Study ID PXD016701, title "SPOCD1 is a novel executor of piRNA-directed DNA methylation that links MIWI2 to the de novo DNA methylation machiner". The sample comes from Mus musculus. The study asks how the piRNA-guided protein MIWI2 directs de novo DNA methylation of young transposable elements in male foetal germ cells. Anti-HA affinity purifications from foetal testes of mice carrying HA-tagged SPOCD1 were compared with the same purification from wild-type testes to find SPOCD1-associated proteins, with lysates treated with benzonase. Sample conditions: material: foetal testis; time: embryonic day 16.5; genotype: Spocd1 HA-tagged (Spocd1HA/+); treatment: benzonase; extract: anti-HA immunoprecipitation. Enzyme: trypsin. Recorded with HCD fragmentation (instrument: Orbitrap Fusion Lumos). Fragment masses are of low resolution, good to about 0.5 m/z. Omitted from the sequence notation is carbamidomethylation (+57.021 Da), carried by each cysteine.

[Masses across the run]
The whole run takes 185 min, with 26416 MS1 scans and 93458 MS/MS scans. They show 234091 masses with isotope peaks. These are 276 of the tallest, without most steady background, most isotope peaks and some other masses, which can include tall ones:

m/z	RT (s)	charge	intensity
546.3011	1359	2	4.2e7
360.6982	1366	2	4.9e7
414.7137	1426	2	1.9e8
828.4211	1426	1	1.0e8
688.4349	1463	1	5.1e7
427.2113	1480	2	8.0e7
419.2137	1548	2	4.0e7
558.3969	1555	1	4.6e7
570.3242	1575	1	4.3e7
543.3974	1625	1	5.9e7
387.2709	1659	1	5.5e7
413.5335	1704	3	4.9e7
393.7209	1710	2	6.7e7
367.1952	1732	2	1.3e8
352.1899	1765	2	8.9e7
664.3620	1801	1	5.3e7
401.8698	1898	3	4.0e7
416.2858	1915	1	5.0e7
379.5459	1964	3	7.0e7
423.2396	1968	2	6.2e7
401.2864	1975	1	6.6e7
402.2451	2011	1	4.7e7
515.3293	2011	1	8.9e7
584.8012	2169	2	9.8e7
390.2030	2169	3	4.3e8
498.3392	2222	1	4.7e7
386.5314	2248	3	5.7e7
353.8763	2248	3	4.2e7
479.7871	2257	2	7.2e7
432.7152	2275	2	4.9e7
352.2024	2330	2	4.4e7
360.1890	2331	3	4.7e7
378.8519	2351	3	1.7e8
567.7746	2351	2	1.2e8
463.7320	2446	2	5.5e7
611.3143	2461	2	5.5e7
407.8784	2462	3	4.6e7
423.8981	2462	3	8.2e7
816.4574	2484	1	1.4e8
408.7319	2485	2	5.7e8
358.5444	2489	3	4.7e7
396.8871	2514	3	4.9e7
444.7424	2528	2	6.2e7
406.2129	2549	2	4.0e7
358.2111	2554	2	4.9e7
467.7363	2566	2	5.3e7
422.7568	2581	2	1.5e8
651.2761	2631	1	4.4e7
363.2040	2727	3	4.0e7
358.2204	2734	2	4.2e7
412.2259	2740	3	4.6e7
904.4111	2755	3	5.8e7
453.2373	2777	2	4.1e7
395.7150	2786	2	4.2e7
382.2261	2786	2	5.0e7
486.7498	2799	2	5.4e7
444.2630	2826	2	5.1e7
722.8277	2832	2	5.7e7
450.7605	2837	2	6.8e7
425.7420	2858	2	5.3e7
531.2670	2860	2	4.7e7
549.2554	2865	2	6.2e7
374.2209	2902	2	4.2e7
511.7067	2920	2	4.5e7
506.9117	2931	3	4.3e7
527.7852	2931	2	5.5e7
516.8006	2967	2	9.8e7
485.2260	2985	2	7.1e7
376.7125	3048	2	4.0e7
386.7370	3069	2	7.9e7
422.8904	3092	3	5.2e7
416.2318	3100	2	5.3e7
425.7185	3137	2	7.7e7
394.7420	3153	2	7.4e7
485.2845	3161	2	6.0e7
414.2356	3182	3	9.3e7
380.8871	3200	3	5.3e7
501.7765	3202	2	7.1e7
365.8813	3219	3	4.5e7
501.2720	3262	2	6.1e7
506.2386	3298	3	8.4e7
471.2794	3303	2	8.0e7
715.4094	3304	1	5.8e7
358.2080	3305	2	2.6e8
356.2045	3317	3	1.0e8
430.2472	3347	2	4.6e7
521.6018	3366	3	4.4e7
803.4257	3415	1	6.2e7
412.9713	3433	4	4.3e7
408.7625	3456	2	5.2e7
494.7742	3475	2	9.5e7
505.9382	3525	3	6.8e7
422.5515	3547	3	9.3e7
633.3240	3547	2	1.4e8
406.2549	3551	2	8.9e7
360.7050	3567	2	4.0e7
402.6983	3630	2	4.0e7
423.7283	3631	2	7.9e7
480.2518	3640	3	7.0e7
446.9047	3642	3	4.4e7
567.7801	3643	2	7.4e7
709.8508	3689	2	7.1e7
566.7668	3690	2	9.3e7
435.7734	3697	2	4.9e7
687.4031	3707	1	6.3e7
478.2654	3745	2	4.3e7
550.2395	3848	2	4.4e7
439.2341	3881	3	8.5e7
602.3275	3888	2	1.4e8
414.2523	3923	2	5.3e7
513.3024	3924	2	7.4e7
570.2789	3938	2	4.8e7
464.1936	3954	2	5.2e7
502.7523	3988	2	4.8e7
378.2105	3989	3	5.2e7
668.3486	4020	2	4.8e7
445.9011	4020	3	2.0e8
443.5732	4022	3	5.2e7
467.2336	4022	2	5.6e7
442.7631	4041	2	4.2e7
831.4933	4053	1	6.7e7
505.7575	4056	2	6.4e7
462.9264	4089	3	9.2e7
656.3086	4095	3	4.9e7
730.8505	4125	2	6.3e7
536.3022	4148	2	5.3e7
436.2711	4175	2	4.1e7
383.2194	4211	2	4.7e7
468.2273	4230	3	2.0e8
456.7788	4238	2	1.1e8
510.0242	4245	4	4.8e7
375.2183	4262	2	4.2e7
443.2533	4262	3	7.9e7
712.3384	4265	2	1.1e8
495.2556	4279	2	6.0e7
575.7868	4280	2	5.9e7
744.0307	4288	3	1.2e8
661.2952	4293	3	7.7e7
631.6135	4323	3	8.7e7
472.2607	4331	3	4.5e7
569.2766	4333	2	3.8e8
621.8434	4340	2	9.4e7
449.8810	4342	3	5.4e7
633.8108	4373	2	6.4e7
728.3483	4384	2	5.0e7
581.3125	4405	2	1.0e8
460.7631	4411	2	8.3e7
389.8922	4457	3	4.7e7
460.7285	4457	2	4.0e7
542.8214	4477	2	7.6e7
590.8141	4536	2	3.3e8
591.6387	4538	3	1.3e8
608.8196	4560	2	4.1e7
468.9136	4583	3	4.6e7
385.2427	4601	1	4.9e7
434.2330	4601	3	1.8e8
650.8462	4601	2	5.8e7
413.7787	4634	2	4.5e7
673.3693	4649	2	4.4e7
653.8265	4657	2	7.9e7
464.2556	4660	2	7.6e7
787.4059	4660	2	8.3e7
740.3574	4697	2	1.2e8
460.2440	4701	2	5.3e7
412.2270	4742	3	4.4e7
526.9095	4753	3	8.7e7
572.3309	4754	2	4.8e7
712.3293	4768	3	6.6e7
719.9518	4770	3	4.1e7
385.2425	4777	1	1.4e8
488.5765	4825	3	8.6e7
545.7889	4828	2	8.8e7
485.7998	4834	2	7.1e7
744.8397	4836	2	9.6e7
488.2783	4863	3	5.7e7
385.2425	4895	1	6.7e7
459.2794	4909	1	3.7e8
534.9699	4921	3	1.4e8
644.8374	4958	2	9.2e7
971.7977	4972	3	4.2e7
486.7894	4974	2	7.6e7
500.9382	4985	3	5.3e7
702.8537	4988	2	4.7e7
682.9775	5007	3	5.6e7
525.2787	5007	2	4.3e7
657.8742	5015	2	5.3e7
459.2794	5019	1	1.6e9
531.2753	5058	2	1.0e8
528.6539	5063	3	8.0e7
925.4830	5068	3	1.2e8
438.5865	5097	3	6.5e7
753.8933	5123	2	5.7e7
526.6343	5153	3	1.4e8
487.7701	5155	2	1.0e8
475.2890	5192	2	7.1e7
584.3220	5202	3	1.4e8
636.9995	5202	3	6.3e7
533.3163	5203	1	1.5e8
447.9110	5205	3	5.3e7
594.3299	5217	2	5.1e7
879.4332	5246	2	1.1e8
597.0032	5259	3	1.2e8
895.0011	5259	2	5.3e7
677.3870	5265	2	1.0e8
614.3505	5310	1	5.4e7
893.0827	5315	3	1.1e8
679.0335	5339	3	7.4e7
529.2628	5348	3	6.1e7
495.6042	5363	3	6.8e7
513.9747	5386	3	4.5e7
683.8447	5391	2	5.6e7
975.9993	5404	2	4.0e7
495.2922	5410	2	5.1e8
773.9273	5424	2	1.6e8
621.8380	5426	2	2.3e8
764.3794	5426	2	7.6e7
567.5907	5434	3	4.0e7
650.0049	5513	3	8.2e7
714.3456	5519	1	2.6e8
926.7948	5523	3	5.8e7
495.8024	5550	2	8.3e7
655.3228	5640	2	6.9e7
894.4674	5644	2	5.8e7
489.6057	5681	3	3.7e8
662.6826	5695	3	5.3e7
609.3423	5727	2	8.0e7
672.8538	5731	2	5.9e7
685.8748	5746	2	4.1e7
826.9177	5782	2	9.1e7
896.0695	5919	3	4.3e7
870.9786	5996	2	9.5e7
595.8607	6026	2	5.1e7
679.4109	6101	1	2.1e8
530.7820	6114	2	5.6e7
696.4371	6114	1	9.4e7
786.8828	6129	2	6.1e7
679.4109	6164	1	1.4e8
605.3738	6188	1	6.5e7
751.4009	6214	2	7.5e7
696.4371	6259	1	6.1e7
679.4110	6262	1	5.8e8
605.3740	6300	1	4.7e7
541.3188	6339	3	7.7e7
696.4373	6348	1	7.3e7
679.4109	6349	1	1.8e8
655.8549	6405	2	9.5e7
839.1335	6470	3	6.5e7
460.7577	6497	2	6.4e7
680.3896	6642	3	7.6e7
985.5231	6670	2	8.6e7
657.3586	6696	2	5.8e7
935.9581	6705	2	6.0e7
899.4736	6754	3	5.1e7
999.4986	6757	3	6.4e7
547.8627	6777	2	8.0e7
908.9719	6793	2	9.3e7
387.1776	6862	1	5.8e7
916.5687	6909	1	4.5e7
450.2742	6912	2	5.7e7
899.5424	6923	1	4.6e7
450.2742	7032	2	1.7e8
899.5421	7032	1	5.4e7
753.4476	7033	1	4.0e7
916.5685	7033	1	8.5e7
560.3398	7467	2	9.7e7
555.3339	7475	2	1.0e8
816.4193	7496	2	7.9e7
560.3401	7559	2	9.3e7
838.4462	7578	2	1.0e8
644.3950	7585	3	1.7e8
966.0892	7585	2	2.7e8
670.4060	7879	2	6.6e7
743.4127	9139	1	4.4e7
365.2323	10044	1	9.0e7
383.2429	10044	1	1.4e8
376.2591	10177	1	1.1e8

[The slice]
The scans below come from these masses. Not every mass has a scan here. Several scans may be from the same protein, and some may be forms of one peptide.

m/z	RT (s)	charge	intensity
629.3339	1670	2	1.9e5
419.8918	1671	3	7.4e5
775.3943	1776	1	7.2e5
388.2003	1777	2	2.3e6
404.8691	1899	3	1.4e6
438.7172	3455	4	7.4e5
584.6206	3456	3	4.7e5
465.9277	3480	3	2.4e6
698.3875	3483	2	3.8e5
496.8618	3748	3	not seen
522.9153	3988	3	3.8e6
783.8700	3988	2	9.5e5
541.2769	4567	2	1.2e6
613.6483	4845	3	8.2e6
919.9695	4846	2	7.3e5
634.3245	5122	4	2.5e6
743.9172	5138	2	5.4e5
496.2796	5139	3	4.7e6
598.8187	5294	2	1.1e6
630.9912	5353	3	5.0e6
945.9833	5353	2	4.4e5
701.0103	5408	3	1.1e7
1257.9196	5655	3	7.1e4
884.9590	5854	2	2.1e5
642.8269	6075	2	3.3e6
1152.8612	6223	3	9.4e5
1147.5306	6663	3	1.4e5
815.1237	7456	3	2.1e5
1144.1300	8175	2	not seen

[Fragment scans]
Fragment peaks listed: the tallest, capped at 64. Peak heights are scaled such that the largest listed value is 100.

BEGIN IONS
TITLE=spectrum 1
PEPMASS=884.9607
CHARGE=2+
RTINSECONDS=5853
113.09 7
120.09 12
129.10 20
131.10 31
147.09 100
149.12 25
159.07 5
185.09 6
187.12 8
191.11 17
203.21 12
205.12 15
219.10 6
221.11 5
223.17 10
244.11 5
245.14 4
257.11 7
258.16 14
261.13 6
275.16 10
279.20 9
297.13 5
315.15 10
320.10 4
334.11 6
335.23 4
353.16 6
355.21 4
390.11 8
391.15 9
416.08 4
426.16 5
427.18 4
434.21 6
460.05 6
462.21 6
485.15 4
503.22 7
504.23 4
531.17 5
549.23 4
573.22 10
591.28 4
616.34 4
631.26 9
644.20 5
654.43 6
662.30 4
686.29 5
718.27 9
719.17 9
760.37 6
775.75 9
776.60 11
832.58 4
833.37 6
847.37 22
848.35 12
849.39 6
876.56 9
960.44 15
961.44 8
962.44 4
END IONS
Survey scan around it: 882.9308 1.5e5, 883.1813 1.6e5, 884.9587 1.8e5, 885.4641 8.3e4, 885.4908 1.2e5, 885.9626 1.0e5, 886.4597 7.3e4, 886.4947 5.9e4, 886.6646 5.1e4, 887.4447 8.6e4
Likeliest peptide: AFDGASLFLSEKLDQK (confidence 99%)
Source protein: Piwi-like protein 4 (Piwil4, Q8CGT6)
Annotated peaks: y(1) (147.09), y(2) (275.16), y(3) (390.11), y(4) (503.22), y(5) (631.26), y(6) (760.37), y(7) (847.37), y(8) (960.44), y(11)++ (654.43), y(13)++ (718.27), b(2) (219.10), b(3) (334.11), b(4) (391.15), b(5) (462.21), b(6) (549.23), b(7) (662.30), y(1)-H2O (129.10), y(2)-H2O (257.11), y(2)-NH3 (258.16), y(4)-H2O (485.15), b(6)-H2O (531.17), b(7)-H2O (644.20), a(2) (191.11), a(5) (434.21), imm(F) (120.09), y(7) M+1 (848.35), y(8) M+1 (961.44)

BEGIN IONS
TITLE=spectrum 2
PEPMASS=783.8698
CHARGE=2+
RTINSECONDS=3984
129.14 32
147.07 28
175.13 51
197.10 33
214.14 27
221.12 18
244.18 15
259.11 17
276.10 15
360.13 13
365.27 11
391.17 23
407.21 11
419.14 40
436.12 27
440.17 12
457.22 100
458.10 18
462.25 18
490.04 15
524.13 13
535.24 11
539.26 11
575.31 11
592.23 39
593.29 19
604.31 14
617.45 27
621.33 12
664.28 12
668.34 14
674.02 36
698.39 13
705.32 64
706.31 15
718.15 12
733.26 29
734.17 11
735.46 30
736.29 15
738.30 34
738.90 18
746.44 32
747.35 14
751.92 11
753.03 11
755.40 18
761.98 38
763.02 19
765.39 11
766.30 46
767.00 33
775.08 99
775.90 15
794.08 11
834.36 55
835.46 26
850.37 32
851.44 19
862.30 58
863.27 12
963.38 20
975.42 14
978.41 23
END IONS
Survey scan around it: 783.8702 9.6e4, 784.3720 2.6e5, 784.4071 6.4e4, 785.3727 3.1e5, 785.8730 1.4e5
Likeliest peptide: GRQDFEELGVCTR (confidence 99%)
Source protein: Piwi-like protein 4 (Piwil4, Q8CGT6)
Annotated peaks: y(1) (175.13), y(2) (276.10), y(3) (436.12), y(4) (535.24), y(5) (592.23), y(6) (705.32), y(7) (834.36), y(8) (963.38), y(12)++ (755.40), b(2) (214.14), b(4) (457.22), b(5) (604.31), b(6) (733.26), b(7) (862.30), b(8) (975.42), y(2)-NH3 (259.11), y(3)-NH3 (419.14), b(2)-NH3 (197.10), b(4)-NH3 (440.17), parent-H2O++ (775.08), b(4) M+1 (458.10), y(5) M+1 (593.29), y(6) M+1 (706.31), b(6) M+1 (734.17), y(7) M+1 (835.46), b(7) M+1 (863.27)

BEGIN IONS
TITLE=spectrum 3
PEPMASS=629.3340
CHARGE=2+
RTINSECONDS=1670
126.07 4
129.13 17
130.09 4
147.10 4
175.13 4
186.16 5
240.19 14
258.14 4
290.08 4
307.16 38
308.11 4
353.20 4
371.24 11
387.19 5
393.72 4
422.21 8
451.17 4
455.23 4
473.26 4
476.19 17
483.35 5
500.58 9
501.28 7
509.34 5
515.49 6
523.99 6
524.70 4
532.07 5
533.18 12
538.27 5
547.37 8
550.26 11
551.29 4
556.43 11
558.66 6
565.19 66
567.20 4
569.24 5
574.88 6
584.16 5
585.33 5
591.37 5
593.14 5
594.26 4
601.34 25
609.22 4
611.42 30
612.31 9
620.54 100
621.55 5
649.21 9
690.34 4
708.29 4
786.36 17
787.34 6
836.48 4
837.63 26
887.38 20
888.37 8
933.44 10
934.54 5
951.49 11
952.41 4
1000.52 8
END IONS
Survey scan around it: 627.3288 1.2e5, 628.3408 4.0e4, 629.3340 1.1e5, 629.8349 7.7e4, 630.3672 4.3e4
Likeliest peptide: EKLTHVKDCK (confidence 99%)
Source protein: Piwi-like protein 4 (Piwil4, Q8CGT6)
Annotated peaks: y(1) (147.10), y(2) (307.16), y(3) (422.21), y(4) (550.26), y(5) (649.21), y(6) (786.36), y(6)++ (393.72), y(7) (887.38), y(8) (1000.52), y(9)++ (565.19), b(2) (258.14), b(3) (371.24), b(7) (836.48), b(8) (951.49), b(8)++ (476.19), y(1)-H2O (129.13), y(2)-NH3 (290.08), y(4)-NH3 (533.18), b(2)-H2O (240.19), b(3)-H2O (353.20), b(4)-NH3 (455.23), b(5)-H2O (591.37), b(6)-H2O (690.34), b(8)-H2O (933.44), parent-H2O++ (620.54), y(4) M+1 (551.29), y(6) M+1 (787.34), y(7) M+1 (888.37), b(8) M+1 (952.41)

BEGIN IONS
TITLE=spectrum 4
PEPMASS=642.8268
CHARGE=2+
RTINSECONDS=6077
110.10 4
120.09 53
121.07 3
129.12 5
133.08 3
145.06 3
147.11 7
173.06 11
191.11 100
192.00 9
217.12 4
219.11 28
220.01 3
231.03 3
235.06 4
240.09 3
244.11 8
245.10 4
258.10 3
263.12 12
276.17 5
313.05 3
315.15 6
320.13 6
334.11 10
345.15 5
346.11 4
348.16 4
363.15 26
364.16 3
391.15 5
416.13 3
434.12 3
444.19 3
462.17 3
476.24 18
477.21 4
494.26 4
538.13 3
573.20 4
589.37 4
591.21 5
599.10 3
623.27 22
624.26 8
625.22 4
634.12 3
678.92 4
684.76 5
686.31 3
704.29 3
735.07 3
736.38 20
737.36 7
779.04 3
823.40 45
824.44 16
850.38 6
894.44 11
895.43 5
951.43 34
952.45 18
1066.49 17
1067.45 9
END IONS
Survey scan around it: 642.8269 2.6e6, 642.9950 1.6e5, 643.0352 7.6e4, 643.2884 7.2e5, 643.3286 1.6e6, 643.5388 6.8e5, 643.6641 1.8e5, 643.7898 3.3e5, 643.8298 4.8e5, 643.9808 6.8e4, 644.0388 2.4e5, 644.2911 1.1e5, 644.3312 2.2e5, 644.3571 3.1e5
Compared with scan 1, this peptide measures about 484.27 Da lighter. Recurring here: scan 1's b(2), b(3), b(4), b(5) and y(1). Shifted by that mass: that scan's y(6) to 276.17 (y(2) here), y(7) to 363.15 (y(3) here), y(8) to 476.24 (y(4) here).
Likeliest peptide: AFDGASLFLSEK (confidence 99%)
Source protein: Piwi-like protein 4 (Piwil4, Q8CGT6)
Annotated peaks: y(1) (147.11), y(2) (276.17), y(3) (363.15), y(4) (476.24), y(5) (623.27), y(6) (736.38), y(7) (823.40), y(8) (894.44), y(9) (951.43), y(10) (1066.49), b(2) (219.11), b(3) (334.11), b(4) (391.15), b(5) (462.17), y(1)-H2O (129.12), y(2)-H2O (258.10), y(3)-H2O (345.15), b(5)-H2O (444.19), a(2) (191.11), a(5) (434.12), imm(F) (120.09), y(3) M+1 (364.16), y(4) M+1 (477.21), y(5) M+1 (624.26), y(6) M+1 (737.36), y(7) M+1 (824.44), y(8) M+1 (895.43), y(9) M+1 (952.45), y(10) M+1 (1067.45)

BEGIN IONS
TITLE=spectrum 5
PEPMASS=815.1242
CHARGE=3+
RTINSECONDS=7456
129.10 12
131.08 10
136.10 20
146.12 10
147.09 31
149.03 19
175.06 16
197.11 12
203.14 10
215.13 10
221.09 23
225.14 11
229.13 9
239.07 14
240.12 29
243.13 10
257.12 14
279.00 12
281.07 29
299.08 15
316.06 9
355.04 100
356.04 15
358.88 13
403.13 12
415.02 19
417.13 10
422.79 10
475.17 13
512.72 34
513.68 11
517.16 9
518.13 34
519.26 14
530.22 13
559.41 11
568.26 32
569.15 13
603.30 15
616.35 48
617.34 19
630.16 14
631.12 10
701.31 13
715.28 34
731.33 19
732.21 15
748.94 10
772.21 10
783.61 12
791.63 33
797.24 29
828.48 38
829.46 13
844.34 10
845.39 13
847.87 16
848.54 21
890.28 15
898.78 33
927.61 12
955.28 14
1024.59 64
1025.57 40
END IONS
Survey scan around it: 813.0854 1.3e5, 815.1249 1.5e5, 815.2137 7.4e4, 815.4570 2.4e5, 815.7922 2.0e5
Likeliest peptide: QQYDITLSDLNQPVLVSLLKR (confidence 99%)
Source protein: Piwi-like protein 4 (Piwil4, Q8CGT6)
Annotated peaks: y(1) (175.06), y(5) (616.35), y(6) (715.28), y(7) (828.48), y(8) (927.61), y(9) (1024.59), y(9)++ (512.72), y(14)++ (791.63), y(15)++ (847.87), y(16)++ (898.78), y(17)++ (955.28), b(2) (257.12), b(2)-H2O (239.07), b(3)-NH3 (403.13), b(4)-H2O (517.16), b(4)-NH3 (518.13), b(7)-H2O (844.34), b(12)-H2O++ (701.31), a(2) (229.13), imm(Y) (136.10), b(4)-NH3 M+1 (519.26), y(5) M+1 (617.34), y(7) M+1 (829.46), y(9) M+1 (1025.57)

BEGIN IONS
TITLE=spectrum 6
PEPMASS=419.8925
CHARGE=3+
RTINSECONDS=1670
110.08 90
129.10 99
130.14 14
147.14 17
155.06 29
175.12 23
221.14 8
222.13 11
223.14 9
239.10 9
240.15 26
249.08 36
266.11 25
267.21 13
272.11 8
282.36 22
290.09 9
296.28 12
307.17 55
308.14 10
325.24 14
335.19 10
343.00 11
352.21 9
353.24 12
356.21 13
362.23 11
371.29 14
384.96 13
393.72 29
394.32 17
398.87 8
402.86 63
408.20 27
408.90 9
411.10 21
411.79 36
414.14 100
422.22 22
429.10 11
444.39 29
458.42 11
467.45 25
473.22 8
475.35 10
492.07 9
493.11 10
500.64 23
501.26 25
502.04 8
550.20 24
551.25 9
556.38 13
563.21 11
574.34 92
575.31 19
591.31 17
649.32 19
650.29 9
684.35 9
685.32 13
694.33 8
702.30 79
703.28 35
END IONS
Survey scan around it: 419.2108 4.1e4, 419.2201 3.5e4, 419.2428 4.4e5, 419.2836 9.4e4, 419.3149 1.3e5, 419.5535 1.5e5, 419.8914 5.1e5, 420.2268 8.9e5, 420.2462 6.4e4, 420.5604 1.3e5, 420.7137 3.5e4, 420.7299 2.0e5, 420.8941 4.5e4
Same neutral mass as scan 3, in a different charge state and at about the same time. The peaks in common include that scan's b(3), y(1), y(2), y(3), y(4), y(5) and y(6)++.
Likeliest peptide: EKLTHVKDCK (confidence 98%)
Source protein: Piwi-like protein 4 (Piwil4, Q8CGT6)
Annotated peaks: y(1) (147.14), y(2) (307.17), y(3) (422.22), y(4) (550.20), y(5) (649.32), y(5)++ (325.24), y(6)++ (393.72), b(3) (371.29), y(1)-H2O (129.10), b(2)-H2O (240.15), b(3)-H2O (353.24), y(7)++ or a(4) (444.39), parent-H2O+++ (414.14), imm(H) (110.08), y(4) M+1 (551.25), y(5) M+1 (650.29)

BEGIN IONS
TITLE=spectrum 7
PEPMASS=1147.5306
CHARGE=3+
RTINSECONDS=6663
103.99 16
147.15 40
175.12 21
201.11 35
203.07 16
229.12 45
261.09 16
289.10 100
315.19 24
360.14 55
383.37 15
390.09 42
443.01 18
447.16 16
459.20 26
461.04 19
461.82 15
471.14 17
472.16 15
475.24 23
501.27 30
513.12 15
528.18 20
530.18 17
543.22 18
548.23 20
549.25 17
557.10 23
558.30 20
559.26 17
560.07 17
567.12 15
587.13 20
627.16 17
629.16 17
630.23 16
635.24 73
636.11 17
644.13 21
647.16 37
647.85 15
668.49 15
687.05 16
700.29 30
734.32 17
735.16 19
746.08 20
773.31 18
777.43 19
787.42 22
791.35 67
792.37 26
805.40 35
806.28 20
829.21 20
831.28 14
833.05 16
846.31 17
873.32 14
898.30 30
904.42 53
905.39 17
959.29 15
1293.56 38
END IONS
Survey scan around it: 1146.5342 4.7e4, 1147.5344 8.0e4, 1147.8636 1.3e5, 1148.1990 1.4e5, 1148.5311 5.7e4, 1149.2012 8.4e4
Likeliest peptide: DLMVTSASPGDSEAGGGTSVISQPYELGVSSGDGGR (confidence 90%)
Source protein: Piwi-like protein 4 (Piwil4, Q8CGT6)
Annotated peaks: y(1) (175.12), y(3) (289.10), y(5) (461.04), y(6) (548.23), y(7) (635.24), y(8) (734.32), y(9) (791.35), y(10) (904.42), y(13) (1293.56), b(2) (229.12), b(3) (360.14), b(4) (459.20), b(8) (805.40), b(10) (959.29), y(6)-H2O (530.18), y(9)-H2O (773.31), b(7)-H2O (700.29), b(8)-H2O (787.42), a(2) (201.11), b(6) or y(13)++ (647.16), imm(M) (103.99), y(7) M+1 (636.11), y(9) M+1 (792.37), b(8) M+1 (806.28), y(10) M+1 (905.39)

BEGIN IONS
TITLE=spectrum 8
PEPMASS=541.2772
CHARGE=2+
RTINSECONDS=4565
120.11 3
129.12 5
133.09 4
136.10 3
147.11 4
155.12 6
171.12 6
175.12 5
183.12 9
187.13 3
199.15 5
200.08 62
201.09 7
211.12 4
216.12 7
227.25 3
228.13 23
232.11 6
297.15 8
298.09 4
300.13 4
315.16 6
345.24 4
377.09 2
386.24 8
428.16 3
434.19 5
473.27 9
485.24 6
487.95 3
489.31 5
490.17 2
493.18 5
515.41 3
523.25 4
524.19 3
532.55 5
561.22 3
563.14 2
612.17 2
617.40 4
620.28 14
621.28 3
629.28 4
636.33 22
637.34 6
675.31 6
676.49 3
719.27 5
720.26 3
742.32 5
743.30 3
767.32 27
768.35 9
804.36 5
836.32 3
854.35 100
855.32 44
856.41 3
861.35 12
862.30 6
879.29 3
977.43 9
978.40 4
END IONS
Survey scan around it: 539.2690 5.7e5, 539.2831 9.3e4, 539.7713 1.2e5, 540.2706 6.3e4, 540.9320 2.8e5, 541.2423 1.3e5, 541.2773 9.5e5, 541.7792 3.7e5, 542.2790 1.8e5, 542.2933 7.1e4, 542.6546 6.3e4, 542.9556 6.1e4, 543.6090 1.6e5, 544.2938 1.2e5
Likeliest peptide: NLSMYQIGR (confidence 99%)
Source protein: Piwi-like protein 4 (Piwil4, Q8CGT6)
Annotated peaks: y(1) (175.12), y(2) (232.11), y(3) (345.24), y(4) (473.27), y(5) (636.33), y(6) (767.32), y(7) (854.35), b(2) (228.13), b(3) (315.16), y(7)-H2O (836.32), b(2)-NH3 (211.12), b(3)-H2O (297.15), b(4)-H2O (428.16), b(6)-H2O (719.27), a(2) (200.08), imm(Y) (136.10), y(5) M+1 (637.34), y(6) M+1 (768.35), y(7) M+1 (855.32)

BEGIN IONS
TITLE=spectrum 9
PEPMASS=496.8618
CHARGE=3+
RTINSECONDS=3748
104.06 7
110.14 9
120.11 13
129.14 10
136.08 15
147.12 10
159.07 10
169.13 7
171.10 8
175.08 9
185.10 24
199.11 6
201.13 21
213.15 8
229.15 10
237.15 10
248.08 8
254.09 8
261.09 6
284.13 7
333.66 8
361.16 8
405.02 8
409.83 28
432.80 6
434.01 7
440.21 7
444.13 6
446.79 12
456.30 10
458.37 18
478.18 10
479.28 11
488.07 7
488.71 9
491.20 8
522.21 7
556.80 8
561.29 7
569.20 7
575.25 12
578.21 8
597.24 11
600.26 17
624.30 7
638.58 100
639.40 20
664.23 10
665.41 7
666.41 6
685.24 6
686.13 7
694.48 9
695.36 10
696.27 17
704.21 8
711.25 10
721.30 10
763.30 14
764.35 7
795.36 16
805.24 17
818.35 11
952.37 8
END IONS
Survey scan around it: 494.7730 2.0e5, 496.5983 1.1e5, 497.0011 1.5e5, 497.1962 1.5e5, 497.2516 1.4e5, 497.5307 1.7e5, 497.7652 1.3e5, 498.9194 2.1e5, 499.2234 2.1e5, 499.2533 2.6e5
Likeliest peptide: TGMSCFTEMCHK (confidence 99%)
Source protein: Piwi-like protein 4 (Piwil4, Q8CGT6)
Annotated peaks: y(1) (147.12), y(2) (284.13), y(3) (444.13), y(4) (575.25), y(5) (704.21), y(6) (805.24), y(7) (952.37), y(8)++ (556.80), y(9)++ (600.26), y(11)++ (694.48), b(2) (159.07), y(1)-H2O (129.14), y(11)-H2O++ (685.24), b(6)-H2O++ (333.66), imm(M) (104.06), imm(H) (110.14), imm(F) (120.11)

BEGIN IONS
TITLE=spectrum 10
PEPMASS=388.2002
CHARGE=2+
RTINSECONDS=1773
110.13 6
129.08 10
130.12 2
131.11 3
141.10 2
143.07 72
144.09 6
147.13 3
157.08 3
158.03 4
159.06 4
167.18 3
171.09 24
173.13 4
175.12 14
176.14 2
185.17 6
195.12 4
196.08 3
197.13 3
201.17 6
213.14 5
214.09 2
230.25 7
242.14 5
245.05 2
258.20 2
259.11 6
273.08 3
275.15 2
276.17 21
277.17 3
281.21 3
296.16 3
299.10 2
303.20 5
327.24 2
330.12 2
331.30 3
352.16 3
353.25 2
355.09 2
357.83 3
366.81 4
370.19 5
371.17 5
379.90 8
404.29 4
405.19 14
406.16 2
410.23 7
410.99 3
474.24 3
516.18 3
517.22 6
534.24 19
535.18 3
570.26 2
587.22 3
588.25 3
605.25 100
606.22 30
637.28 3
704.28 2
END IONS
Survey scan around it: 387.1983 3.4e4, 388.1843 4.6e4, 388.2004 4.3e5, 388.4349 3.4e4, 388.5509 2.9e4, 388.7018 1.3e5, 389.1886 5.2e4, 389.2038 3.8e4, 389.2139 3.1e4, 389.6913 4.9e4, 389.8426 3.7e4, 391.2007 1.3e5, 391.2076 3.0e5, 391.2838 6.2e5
Likeliest peptide: AVAEETR (confidence 99%)
Source protein: Piwi-like protein 4 (Piwil4, Q8CGT6) (or a close relative)
Annotated peaks: y(1) (175.12), y(2) (276.17), y(3) (405.19), y(4) (534.24), y(5) (605.25), y(6) (704.28), b(2) (171.09), b(3) (242.14), b(4) (371.17), y(1)-H2O (157.08), y(1)-NH3 (158.03), y(2)-H2O (258.20), y(4)-H2O (516.18), y(4)-NH3 (517.22), y(5)-H2O (587.22), y(5)-NH3 (588.25), a(2) (143.07), y(3) M+1 (406.16), y(4) M+1 (535.18), y(5) M+1 (606.22)

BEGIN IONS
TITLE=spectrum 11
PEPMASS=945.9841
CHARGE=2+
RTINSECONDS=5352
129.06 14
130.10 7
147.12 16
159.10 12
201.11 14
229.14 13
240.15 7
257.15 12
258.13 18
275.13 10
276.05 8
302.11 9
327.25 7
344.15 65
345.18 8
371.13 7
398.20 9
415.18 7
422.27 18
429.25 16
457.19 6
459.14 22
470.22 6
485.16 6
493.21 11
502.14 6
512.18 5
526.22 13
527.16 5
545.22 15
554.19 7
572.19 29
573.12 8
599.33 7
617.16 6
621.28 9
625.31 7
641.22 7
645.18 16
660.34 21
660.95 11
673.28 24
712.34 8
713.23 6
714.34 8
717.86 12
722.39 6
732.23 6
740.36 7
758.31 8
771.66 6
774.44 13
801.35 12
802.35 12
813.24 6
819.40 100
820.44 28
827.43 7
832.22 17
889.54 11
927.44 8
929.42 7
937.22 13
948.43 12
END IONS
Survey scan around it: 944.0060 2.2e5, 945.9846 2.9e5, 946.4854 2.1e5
Likeliest peptide: IDDIDWSVKPTQAFQK (confidence 99%)
Source protein: Piwi-like protein 4 (Piwil4, Q8CGT6)
Annotated peaks: y(1) (147.12), y(2) (275.13), y(3) (422.27), y(4) (493.21), y(5) (621.28), y(6) (722.39), y(7) (819.40), y(11)++ (660.34), y(12)++ (717.86), y(13)++ (774.44), y(14)++ (832.22), y(15)++ (889.54), b(2) (229.14), b(3) (344.15), b(4) (457.19), b(5) (572.19), b(6) (758.31), y(1)-H2O (129.06), y(2)-H2O (257.15), y(2)-NH3 (258.13), b(5)-H2O (554.19), b(6)-H2O (740.36), b(7)-H2O (827.43), a(2) (201.11), a(4) (429.25), parent-H2O++ (937.22), imm(W) (159.10), b(5) M+1 (573.12), y(7) M+1 (820.44)

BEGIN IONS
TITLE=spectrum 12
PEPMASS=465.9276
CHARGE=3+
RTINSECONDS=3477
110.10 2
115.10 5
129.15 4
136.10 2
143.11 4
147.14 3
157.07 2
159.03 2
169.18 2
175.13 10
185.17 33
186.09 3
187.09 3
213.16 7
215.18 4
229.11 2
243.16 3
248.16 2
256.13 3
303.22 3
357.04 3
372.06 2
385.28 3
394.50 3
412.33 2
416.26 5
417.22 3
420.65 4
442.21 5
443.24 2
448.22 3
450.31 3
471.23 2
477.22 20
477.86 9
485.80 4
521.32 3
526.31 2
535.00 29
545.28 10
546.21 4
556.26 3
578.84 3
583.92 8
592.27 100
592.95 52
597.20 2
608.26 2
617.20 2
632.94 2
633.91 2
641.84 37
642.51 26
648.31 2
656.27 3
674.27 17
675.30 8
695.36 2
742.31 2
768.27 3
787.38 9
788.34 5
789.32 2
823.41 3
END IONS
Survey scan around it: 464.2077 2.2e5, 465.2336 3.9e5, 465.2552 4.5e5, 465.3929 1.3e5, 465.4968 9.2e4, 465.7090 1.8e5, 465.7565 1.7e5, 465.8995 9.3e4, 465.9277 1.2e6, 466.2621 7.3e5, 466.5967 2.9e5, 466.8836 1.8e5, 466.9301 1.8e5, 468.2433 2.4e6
Likeliest peptide: LVDDIQRNPVAR (confidence 99%)
Source protein: Piwi-like protein 4 (Piwil4, Q8CGT6)
Annotated peaks: y(1) (175.13), y(4) (442.21), y(8)++ (477.22), y(9)++ (535.00), y(10)++ (592.27), y(11)++ (641.84), b(2) (213.16), a(2) (185.17)

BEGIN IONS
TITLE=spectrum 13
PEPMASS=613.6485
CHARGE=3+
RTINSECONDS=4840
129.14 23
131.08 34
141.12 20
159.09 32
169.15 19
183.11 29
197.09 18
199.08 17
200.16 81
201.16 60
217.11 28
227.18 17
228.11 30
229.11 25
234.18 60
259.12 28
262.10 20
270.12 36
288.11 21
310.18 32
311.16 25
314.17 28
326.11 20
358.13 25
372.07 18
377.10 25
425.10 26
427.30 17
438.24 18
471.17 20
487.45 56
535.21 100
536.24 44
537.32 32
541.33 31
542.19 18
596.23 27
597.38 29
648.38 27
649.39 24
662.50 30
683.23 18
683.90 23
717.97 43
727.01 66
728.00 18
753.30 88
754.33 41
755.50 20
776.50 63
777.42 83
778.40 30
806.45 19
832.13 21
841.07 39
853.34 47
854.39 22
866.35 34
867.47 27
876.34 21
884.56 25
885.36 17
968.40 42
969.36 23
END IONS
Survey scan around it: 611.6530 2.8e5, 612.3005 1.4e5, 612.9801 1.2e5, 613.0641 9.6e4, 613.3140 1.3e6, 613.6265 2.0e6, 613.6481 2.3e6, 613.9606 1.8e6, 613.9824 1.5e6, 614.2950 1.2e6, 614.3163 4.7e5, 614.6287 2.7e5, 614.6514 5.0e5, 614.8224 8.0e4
Likeliest peptide: NFYKPSEPVEIPQYK (confidence 99%)
Source protein: Piwi-like protein 4 (Piwil4, Q8CGT6)
Annotated peaks: y(2) (310.18), y(3) (438.24), y(4) (535.21), y(5) (648.38), y(6) (777.42), y(7) (876.34), y(8)++ (487.45), b(2) (262.10), b(3) (425.10), b(7) (866.35), b(10)++ (596.23), y(1)-H2O (129.14), a(2) (234.18), y(4) M+1 (536.24), y(6) M+1 (778.40)

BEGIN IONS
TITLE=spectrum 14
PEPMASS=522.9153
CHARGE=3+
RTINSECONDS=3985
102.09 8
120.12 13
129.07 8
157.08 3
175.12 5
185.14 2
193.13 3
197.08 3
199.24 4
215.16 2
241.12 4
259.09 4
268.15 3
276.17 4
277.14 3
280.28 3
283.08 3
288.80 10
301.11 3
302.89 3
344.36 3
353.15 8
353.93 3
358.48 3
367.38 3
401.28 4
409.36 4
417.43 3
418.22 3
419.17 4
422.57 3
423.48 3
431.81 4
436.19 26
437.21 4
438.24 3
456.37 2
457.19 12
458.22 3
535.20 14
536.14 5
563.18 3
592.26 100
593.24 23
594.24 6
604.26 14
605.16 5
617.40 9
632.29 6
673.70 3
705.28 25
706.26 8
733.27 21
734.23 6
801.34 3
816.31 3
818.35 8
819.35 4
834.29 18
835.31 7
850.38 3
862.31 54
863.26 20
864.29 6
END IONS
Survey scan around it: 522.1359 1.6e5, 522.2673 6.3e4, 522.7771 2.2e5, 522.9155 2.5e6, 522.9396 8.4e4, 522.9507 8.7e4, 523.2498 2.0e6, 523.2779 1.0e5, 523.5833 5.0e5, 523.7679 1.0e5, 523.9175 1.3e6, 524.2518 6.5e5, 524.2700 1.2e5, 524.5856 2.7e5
The same neutral mass as scan 2, at another charge and at about the same time. Shared peaks include scan 2's b(7), y(1), y(2), y(3), y(4), y(5), y(6) and y(7).
Likeliest peptide: GRQDFEELGVCTR (confidence 99%)
Source protein: Piwi-like protein 4 (Piwil4, Q8CGT6)
Annotated peaks: y(1) (175.12), y(2) (276.17), y(3) (436.19), y(4) (535.20), y(5) (592.26), y(6) (705.28), y(6)++ (353.15), y(7) (834.29), b(4) (457.19), b(5) (604.26), b(6) (733.27), b(7) (862.31), y(1)-H2O (157.08), b(2)-NH3 (197.08), imm(F) (120.12), y(3) M+1 (437.21), b(4) M+1 (458.22), y(4) M+1 (536.14), y(5) M+1 (593.24), b(5) M+1 (605.16), y(6) M+1 (706.26), b(6) M+1 (734.23), y(7) M+1 (835.31), b(7) M+1 (863.26)

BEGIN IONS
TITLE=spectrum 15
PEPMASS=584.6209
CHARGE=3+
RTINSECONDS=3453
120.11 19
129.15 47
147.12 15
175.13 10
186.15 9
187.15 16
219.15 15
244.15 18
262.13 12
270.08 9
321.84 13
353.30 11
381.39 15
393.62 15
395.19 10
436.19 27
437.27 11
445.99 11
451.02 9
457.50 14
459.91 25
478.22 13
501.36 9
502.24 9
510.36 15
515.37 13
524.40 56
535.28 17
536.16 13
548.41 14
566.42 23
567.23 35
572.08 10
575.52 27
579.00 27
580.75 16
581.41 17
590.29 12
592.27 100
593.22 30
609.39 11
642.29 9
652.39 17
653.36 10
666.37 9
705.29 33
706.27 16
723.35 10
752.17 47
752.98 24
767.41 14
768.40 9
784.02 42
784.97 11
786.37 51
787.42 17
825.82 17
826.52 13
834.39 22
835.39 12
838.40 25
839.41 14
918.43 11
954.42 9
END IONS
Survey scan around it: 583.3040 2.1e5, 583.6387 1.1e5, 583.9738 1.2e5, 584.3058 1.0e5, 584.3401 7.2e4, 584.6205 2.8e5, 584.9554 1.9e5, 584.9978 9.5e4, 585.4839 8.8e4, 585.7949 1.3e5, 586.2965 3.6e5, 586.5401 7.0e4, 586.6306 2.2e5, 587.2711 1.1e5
Relative to scan 2, this peptide measures about 185.12 Da heavier. The peaks in common include scan 2's y(1), y(3), y(4), y(5), y(6) and y(7). Moved by the same mass: scan 2's b(4) to 642.29 (b(6) here), b(6) to 918.43 (b(8) here).
Likeliest peptide: GKGRQDFEELGVCTR (confidence 99%)
Source protein: Piwi-like protein 4 (Piwil4, Q8CGT6)
Annotated peaks: y(1) (175.13), y(3) (436.19), y(4) (535.28), y(5) (592.27), y(6) (705.29), y(6)++ (353.30), y(7) (834.39), y(13)++ (784.02), b(2) (186.15), b(6) (642.29), b(6)++ (321.84), b(7)++ (395.19), b(8) (918.43), b(8)++ (459.91), b(9)++ (524.40), b(10)++ (580.75), b(11)++ (609.39), b(9)-H2O++ (515.37), imm(F) (120.11), y(3) M+1 (437.27), y(5) M+1 (593.22), y(6) M+1 (706.27), y(7) M+1 (835.39)

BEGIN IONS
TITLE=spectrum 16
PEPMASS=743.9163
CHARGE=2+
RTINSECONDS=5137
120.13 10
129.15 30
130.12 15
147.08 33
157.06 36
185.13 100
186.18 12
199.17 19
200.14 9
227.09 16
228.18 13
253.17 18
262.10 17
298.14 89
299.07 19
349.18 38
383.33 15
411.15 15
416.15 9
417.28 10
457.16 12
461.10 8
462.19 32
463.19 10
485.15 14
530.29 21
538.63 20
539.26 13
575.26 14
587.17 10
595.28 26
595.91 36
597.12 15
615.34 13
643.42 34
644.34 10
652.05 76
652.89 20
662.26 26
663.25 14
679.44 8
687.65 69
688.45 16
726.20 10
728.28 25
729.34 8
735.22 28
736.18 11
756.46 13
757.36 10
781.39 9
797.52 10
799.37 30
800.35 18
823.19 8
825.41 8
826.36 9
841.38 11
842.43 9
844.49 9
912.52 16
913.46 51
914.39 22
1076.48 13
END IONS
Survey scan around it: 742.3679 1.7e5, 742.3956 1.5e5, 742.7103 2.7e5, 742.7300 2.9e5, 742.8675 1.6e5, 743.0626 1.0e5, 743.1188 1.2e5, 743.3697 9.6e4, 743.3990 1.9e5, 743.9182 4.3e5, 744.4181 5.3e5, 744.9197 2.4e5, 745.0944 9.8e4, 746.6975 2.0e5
Likeliest peptide: IALLYNHSILSDK (confidence 99%)
Source protein: Piwi-like protein 4 (Piwil4, Q8CGT6)
Annotated peaks: y(1) (147.08), y(2) (262.10), y(3) (349.18), y(4) (462.19), y(5) (575.26), y(6) (662.26), y(7) (799.37), y(8) (913.46), y(9) (1076.48), y(10)++ (595.28), y(11)++ (652.05), y(12)++ (687.65), b(2) (185.13), b(3) (298.14), b(4) (411.15), b(7) (825.41), b(8) (912.52), y(1)-H2O (129.15), y(7)-H2O (781.39), a(2) (157.06), a(4) (383.33), y(8)++ or b(8)++ (457.16), y(4) M+1 (463.19), y(6) M+1 (663.25), y(7) M+1 (800.35), y(8) M+1 (914.39)

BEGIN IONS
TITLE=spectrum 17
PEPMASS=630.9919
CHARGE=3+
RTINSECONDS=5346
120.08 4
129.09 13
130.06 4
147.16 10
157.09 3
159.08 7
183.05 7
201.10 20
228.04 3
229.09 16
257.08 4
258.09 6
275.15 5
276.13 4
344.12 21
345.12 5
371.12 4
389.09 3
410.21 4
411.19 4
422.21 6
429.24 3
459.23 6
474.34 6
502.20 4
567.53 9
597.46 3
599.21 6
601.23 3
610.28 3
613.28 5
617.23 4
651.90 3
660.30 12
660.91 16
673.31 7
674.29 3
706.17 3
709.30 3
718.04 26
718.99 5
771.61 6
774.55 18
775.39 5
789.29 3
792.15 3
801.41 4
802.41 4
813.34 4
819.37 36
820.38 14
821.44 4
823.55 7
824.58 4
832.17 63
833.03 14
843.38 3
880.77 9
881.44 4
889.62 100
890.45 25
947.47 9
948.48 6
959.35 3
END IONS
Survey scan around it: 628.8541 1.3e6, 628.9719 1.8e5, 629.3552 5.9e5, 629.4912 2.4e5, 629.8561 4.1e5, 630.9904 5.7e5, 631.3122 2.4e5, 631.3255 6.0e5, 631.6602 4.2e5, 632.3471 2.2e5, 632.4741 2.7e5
Same neutral mass as scan 11, at another charge and at about the same time. The peaks in common include that scan's y(2), y(3), y(7), y(11)++, y(12)++, y(13)++, y(14)++ and y(15)++.
Likeliest peptide: IDDIDWSVKPTQAFQK (confidence 99%)
Source protein: Piwi-like protein 4 (Piwil4, Q8CGT6)
Annotated peaks: y(1) (147.16), y(2) (275.15), y(3) (422.21), y(7) (819.37), y(7)++ (410.21), y(8) (947.47), y(8)++ (474.34), y(10)++ (567.53), y(11)++ (660.30), y(12)++ (718.04), y(13)++ (774.55), y(14)++ (832.17), y(15)++ (889.62), b(2) (229.09), b(3) (344.12), y(1)-H2O (129.09), y(2)-NH3 (258.09), y(7)-H2O (801.41), a(2) (201.10), imm(F) (120.08), imm(W) (159.08), y(7) M+1 (820.38), y(8) M+1 (948.48)

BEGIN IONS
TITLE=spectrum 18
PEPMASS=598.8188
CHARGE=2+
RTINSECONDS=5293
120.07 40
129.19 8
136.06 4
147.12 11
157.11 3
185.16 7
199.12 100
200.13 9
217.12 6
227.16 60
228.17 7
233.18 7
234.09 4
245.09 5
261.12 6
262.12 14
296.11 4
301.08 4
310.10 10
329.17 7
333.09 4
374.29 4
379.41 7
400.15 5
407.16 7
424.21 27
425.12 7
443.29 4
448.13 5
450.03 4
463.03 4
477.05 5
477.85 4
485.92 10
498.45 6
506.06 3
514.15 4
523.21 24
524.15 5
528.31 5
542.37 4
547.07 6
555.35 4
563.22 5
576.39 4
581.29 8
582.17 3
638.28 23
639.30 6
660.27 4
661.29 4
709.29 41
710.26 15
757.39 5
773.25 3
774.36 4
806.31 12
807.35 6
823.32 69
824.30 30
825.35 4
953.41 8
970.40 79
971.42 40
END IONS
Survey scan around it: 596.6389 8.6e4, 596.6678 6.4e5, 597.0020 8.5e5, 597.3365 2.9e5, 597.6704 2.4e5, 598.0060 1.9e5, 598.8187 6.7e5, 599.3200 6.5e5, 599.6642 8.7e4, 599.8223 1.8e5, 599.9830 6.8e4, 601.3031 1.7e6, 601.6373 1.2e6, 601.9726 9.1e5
Likeliest peptide: LLFNADVNYK (confidence 99%)
Source protein: Piwi-like protein 4 (Piwil4, Q8CGT6)
Annotated peaks: y(1) (147.12), y(2) (310.10), y(3) (424.21), y(4) (523.21), y(5) (638.28), y(6) (709.29), y(7) (823.32), y(8) (970.40), y(8)++ (485.92), b(2) (227.16), b(3) (374.29), y(3)-NH3 (407.16), y(7)-NH3 (806.31), y(8)-NH3 (953.41), a(2) (199.12), imm(F) (120.07), imm(Y) (136.06), y(3) M+1 (425.12), y(4) M+1 (524.15), y(5) M+1 (639.30), y(6) M+1 (710.26), y(7)-NH3 M+1 (807.35), y(7) M+1 (824.30), y(8) M+1 (971.42)

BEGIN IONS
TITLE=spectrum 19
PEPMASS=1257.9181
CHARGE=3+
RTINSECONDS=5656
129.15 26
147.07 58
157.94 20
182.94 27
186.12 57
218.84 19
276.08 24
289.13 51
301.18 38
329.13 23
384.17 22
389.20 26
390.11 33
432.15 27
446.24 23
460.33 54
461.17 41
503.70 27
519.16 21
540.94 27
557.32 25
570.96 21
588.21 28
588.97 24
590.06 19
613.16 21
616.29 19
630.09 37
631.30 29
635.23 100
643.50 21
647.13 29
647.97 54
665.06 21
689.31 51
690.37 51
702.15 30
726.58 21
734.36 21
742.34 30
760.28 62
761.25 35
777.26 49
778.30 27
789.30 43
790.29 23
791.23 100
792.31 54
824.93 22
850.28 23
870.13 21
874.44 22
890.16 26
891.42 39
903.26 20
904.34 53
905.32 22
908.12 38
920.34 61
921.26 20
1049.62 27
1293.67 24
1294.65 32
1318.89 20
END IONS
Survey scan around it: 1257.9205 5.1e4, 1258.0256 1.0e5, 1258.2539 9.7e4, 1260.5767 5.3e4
Likeliest peptide: SSRDLMVTSASPGDSEAGGGTSVISQPYELGVSSGDGGR via the M+1 peak (confidence 90%)
Source protein: Piwi-like protein 4 (Piwil4, Q8CGT6)
Annotated peaks: y(3) (289.13), y(5) (461.17), y(7) (635.23), y(8) (734.36), y(9) (791.23), y(10) (904.34), y(13) (1293.67), y(28)++ (1318.89), b(4) (446.24), b(7) (789.30), b(19)++ (903.26), a(2) (147.07), b(7) M+1 (790.29), y(9) M+1 (792.31), y(10) M+1 (905.32)

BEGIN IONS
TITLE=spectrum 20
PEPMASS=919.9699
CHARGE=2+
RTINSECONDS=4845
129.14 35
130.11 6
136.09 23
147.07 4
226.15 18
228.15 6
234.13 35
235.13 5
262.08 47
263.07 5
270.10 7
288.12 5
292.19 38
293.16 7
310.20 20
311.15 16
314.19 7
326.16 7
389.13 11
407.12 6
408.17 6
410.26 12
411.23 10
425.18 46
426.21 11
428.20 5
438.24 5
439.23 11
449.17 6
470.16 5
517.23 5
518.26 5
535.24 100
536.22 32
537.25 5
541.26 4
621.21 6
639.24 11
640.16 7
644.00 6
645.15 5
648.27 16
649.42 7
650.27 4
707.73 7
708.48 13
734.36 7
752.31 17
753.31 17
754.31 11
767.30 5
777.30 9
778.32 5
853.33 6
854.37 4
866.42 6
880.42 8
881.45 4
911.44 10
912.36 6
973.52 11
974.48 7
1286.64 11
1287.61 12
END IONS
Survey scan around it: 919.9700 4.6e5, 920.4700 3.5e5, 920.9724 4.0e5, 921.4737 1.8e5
The same neutral mass as scan 13, at another charge and at about the same time. Shared peaks include scan 13's b(2), b(3), b(7), y(2), y(3), y(4), y(5) and y(6).
Likeliest peptide: NFYKPSEPVEIPQYK (confidence 99%)
Source protein: Piwi-like protein 4 (Piwil4, Q8CGT6)
Annotated peaks: y(1) (147.07), y(2) (310.20), y(3) (438.24), y(4) (535.24), y(5) (648.27), y(6) (777.30), y(7)++ (439.23), y(8) (973.52), y(11) (1286.64), b(2) (262.08), b(3) (425.18), b(5) (650.27), b(7) (866.42), y(1)-H2O (129.14), y(2)-H2O (292.19), y(4)-H2O (517.23), y(4)-NH3 (518.26), b(3)-H2O (407.12), b(11)-NH3 (1287.61), a(2) (234.13), imm(Y) (136.09), b(3) M+1 (426.21), y(4) M+1 (536.22), y(5) M+1 (649.42), y(6) M+1 (778.32), y(8) M+1 (974.48)

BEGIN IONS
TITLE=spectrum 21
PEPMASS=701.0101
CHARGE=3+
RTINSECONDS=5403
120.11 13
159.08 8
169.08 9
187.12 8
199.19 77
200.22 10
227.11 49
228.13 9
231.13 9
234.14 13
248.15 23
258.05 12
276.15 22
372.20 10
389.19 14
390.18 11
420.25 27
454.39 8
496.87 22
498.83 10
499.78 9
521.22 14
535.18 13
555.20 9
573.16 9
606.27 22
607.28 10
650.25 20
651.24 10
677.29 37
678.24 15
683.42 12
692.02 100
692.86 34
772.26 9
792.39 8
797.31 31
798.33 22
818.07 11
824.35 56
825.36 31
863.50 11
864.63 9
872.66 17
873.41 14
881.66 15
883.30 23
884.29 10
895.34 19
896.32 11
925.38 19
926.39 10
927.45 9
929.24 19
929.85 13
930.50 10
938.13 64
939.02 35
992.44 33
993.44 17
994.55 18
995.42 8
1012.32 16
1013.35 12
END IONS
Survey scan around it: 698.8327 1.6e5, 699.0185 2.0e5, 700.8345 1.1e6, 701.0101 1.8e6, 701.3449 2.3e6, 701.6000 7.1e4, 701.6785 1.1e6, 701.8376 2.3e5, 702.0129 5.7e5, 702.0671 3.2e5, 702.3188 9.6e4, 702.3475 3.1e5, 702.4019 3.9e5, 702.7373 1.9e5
Likeliest peptide: ILLQDHTCQPAFAADWSK (confidence 99%)
Source protein: Piwi-like protein 4 (Piwil4, Q8CGT6)
Annotated peaks: y(2) (234.14), y(3) (420.25), y(4) (535.18), y(5) (606.27), y(6) (677.29), y(7) (824.35), y(8) (895.34), y(9) (992.44), y(9)++ (496.87), y(15)++ (881.66), y(16)++ (938.13), y(17)++ (994.55), b(2) (227.11), b(9)++ (555.20), b(16)-H2O++ (925.38), a(2) (199.19), imm(F) (120.11), imm(W) (159.08), y(5) M+1 (607.28), y(6) M+1 (678.24), y(7) M+1 (825.36), y(8) M+1 (896.32), y(9) M+1 (993.44)

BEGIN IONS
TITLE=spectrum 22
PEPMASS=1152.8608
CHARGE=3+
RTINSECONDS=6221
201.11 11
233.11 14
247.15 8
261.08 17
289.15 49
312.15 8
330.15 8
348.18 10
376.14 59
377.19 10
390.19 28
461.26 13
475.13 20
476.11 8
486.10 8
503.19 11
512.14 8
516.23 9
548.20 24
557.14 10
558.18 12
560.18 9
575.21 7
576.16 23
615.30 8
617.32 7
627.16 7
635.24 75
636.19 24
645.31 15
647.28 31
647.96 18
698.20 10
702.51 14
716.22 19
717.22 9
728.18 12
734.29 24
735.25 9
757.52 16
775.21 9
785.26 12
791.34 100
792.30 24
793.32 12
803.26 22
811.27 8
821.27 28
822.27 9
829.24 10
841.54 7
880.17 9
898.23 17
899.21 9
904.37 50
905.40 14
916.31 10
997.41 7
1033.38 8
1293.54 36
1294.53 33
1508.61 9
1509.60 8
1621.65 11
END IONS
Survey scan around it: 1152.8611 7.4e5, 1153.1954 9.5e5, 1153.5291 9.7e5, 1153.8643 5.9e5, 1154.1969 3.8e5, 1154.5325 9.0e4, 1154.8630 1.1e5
Against scan 7, the neutral mass is about 15.99 Da heavier. Recurring here: scan 7's y(3), y(5), y(6), y(7), y(9), y(10) and y(13). Moved by the same mass: scan 7's b(3) to 376.14, b(4) to 475.13, b(8) to 821.27.
Likeliest peptide: DLM[Oxidation]VTSASPGDSEAGGGTSVISQPYELGVSSGDGGR (confidence 90%)
Source protein: Piwi-like protein 4 (Piwil4, Q8CGT6)
Annotated peaks: y(3) (289.15), y(5) (461.26), y(6) (548.20), y(7) (635.24), y(9) (791.34), y(10) (904.37), y(11) (1033.38), y(13) (1293.54), y(13)++ (647.28), y(15) (1508.61), y(16) (1621.65), y(16)++ (811.27), b(3) (376.14), b(4) (475.13), b(5) (576.16), b(8) (821.27), y(7)-H2O (617.32), b(5)-H2O (558.18), b(6)-H2O (645.31), b(8)-H2O (803.26), a(2) (201.11), a(3) (348.18), b(7)-H2O or y(8)-H2O (716.22), y(8) or b(7) (734.29), b(3) M+1 (377.19), b(4) M+1 (476.11), y(7) M+1 (636.19), y(9) M+1 (792.30), b(8) M+1 (822.27), y(10) M+1 (905.40), y(13) M+1 (1294.53), y(15) M+1 (1509.60)

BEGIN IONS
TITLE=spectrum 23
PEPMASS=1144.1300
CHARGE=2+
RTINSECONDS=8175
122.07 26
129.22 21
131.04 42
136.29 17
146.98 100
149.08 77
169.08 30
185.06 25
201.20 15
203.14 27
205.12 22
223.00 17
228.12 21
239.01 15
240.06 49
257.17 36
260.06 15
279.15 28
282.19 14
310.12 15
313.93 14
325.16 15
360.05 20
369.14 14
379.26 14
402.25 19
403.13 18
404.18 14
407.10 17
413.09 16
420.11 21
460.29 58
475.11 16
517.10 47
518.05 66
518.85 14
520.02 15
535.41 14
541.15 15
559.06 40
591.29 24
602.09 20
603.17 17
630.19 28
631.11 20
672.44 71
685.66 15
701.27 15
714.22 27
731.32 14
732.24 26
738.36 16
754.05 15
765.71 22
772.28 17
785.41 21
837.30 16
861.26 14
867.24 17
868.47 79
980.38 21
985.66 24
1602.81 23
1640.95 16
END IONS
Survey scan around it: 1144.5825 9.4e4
Relative to scan 5, this peptide measures about 156.11 Da lighter. Shared peaks include that scan's b(2). Shifted by that mass: scan 5's y(5) to 460.29 (y(4) here), y(6) to 559.06 (y(5) here), y(7) to 672.44 (y(6) here), y(9) to 868.47 (y(8) here).
Likeliest peptide: QQYDITLSDLNQPVLVSLLK (confidence 90%)
Source protein: Piwi-like protein 4 (Piwil4, Q8CGT6)
Annotated peaks: y(1) (146.98), y(2) (260.06), y(4) (460.29), y(5) (559.06), y(6) (672.44), y(8) (868.47), b(2) (257.17), b(3) (420.11), b(2)-H2O (239.01), b(2)-NH3 (240.06), b(3)-H2O (402.25), b(4)-H2O (517.10), b(4)-NH3 (518.05), b(5)-H2O (630.19), b(6)-H2O (731.32), b(6)-NH3 (732.24), b(4)-NH3 M+1 (518.85)

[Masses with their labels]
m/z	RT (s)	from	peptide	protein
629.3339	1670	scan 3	EKLTHVKDCK	Piwil4
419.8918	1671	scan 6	EKLTHVKDCK	Piwil4
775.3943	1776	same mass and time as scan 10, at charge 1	AVAEETR	Piwil4 (or a close relative)
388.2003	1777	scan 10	AVAEETR	Piwil4 (or a close relative)
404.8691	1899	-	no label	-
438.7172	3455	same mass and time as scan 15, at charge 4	GKGRQDFEELGVCTR	Piwil4
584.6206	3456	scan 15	GKGRQDFEELGVCTR	Piwil4
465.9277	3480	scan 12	LVDDIQRNPVAR	Piwil4
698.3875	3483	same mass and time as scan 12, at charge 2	LVDDIQRNPVAR	Piwil4
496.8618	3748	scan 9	TGMSCFTEMCHK	Piwil4
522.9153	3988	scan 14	GRQDFEELGVCTR	Piwil4
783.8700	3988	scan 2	GRQDFEELGVCTR	Piwil4
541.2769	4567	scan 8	NLSMYQIGR	Piwil4
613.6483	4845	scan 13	NFYKPSEPVEIPQYK	Piwil4
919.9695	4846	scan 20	NFYKPSEPVEIPQYK	Piwil4
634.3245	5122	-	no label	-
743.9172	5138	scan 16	IALLYNHSILSDK	Piwil4
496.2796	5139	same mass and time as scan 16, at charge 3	IALLYNHSILSDK	Piwil4
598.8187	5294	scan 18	LLFNADVNYK	Piwil4
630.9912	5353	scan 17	IDDIDWSVKPTQAFQK	Piwil4
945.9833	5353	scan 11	IDDIDWSVKPTQAFQK	Piwil4
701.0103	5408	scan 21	ILLQDHTCQPAFAADWSK	Piwil4
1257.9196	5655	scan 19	SSRDLMVTSASPGDSEAGGGTSVISQPYELGVSSGDGGR via the M+1 peak	Piwil4
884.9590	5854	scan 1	AFDGASLFLSEKLDQK	Piwil4
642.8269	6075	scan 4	AFDGASLFLSEK	Piwil4
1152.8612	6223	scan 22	DLM[Oxidation]VTSASPGDSEAGGGTSVISQPYELGVSSGDGGR	Piwil4
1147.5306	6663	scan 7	DLMVTSASPGDSEAGGGTSVISQPYELGVSSGDGGR	Piwil4
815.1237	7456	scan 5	QQYDITLSDLNQPVLVSLLKR	Piwil4
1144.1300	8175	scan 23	QQYDITLSDLNQPVLVSLLK	Piwil4

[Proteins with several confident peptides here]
- Scans 1, 2, 3, 4, 5, 6, 7, 8, 9, 10, 11, 12, 13, 14, 15, 16, 17, 18, 19, 20, 21, 22 and 23: 18 peptides of Piwi-like protein 4 (Piwil4, Q8CGT6). These scans cover residues 24-62, 69-93, 136-148, 151-166, 211-234, 252-261, 279-290, 308-323, 337-357, 393-399, 412-423 and 449-466 of its 848 residues. 1 of the peptides could also come from a close relative.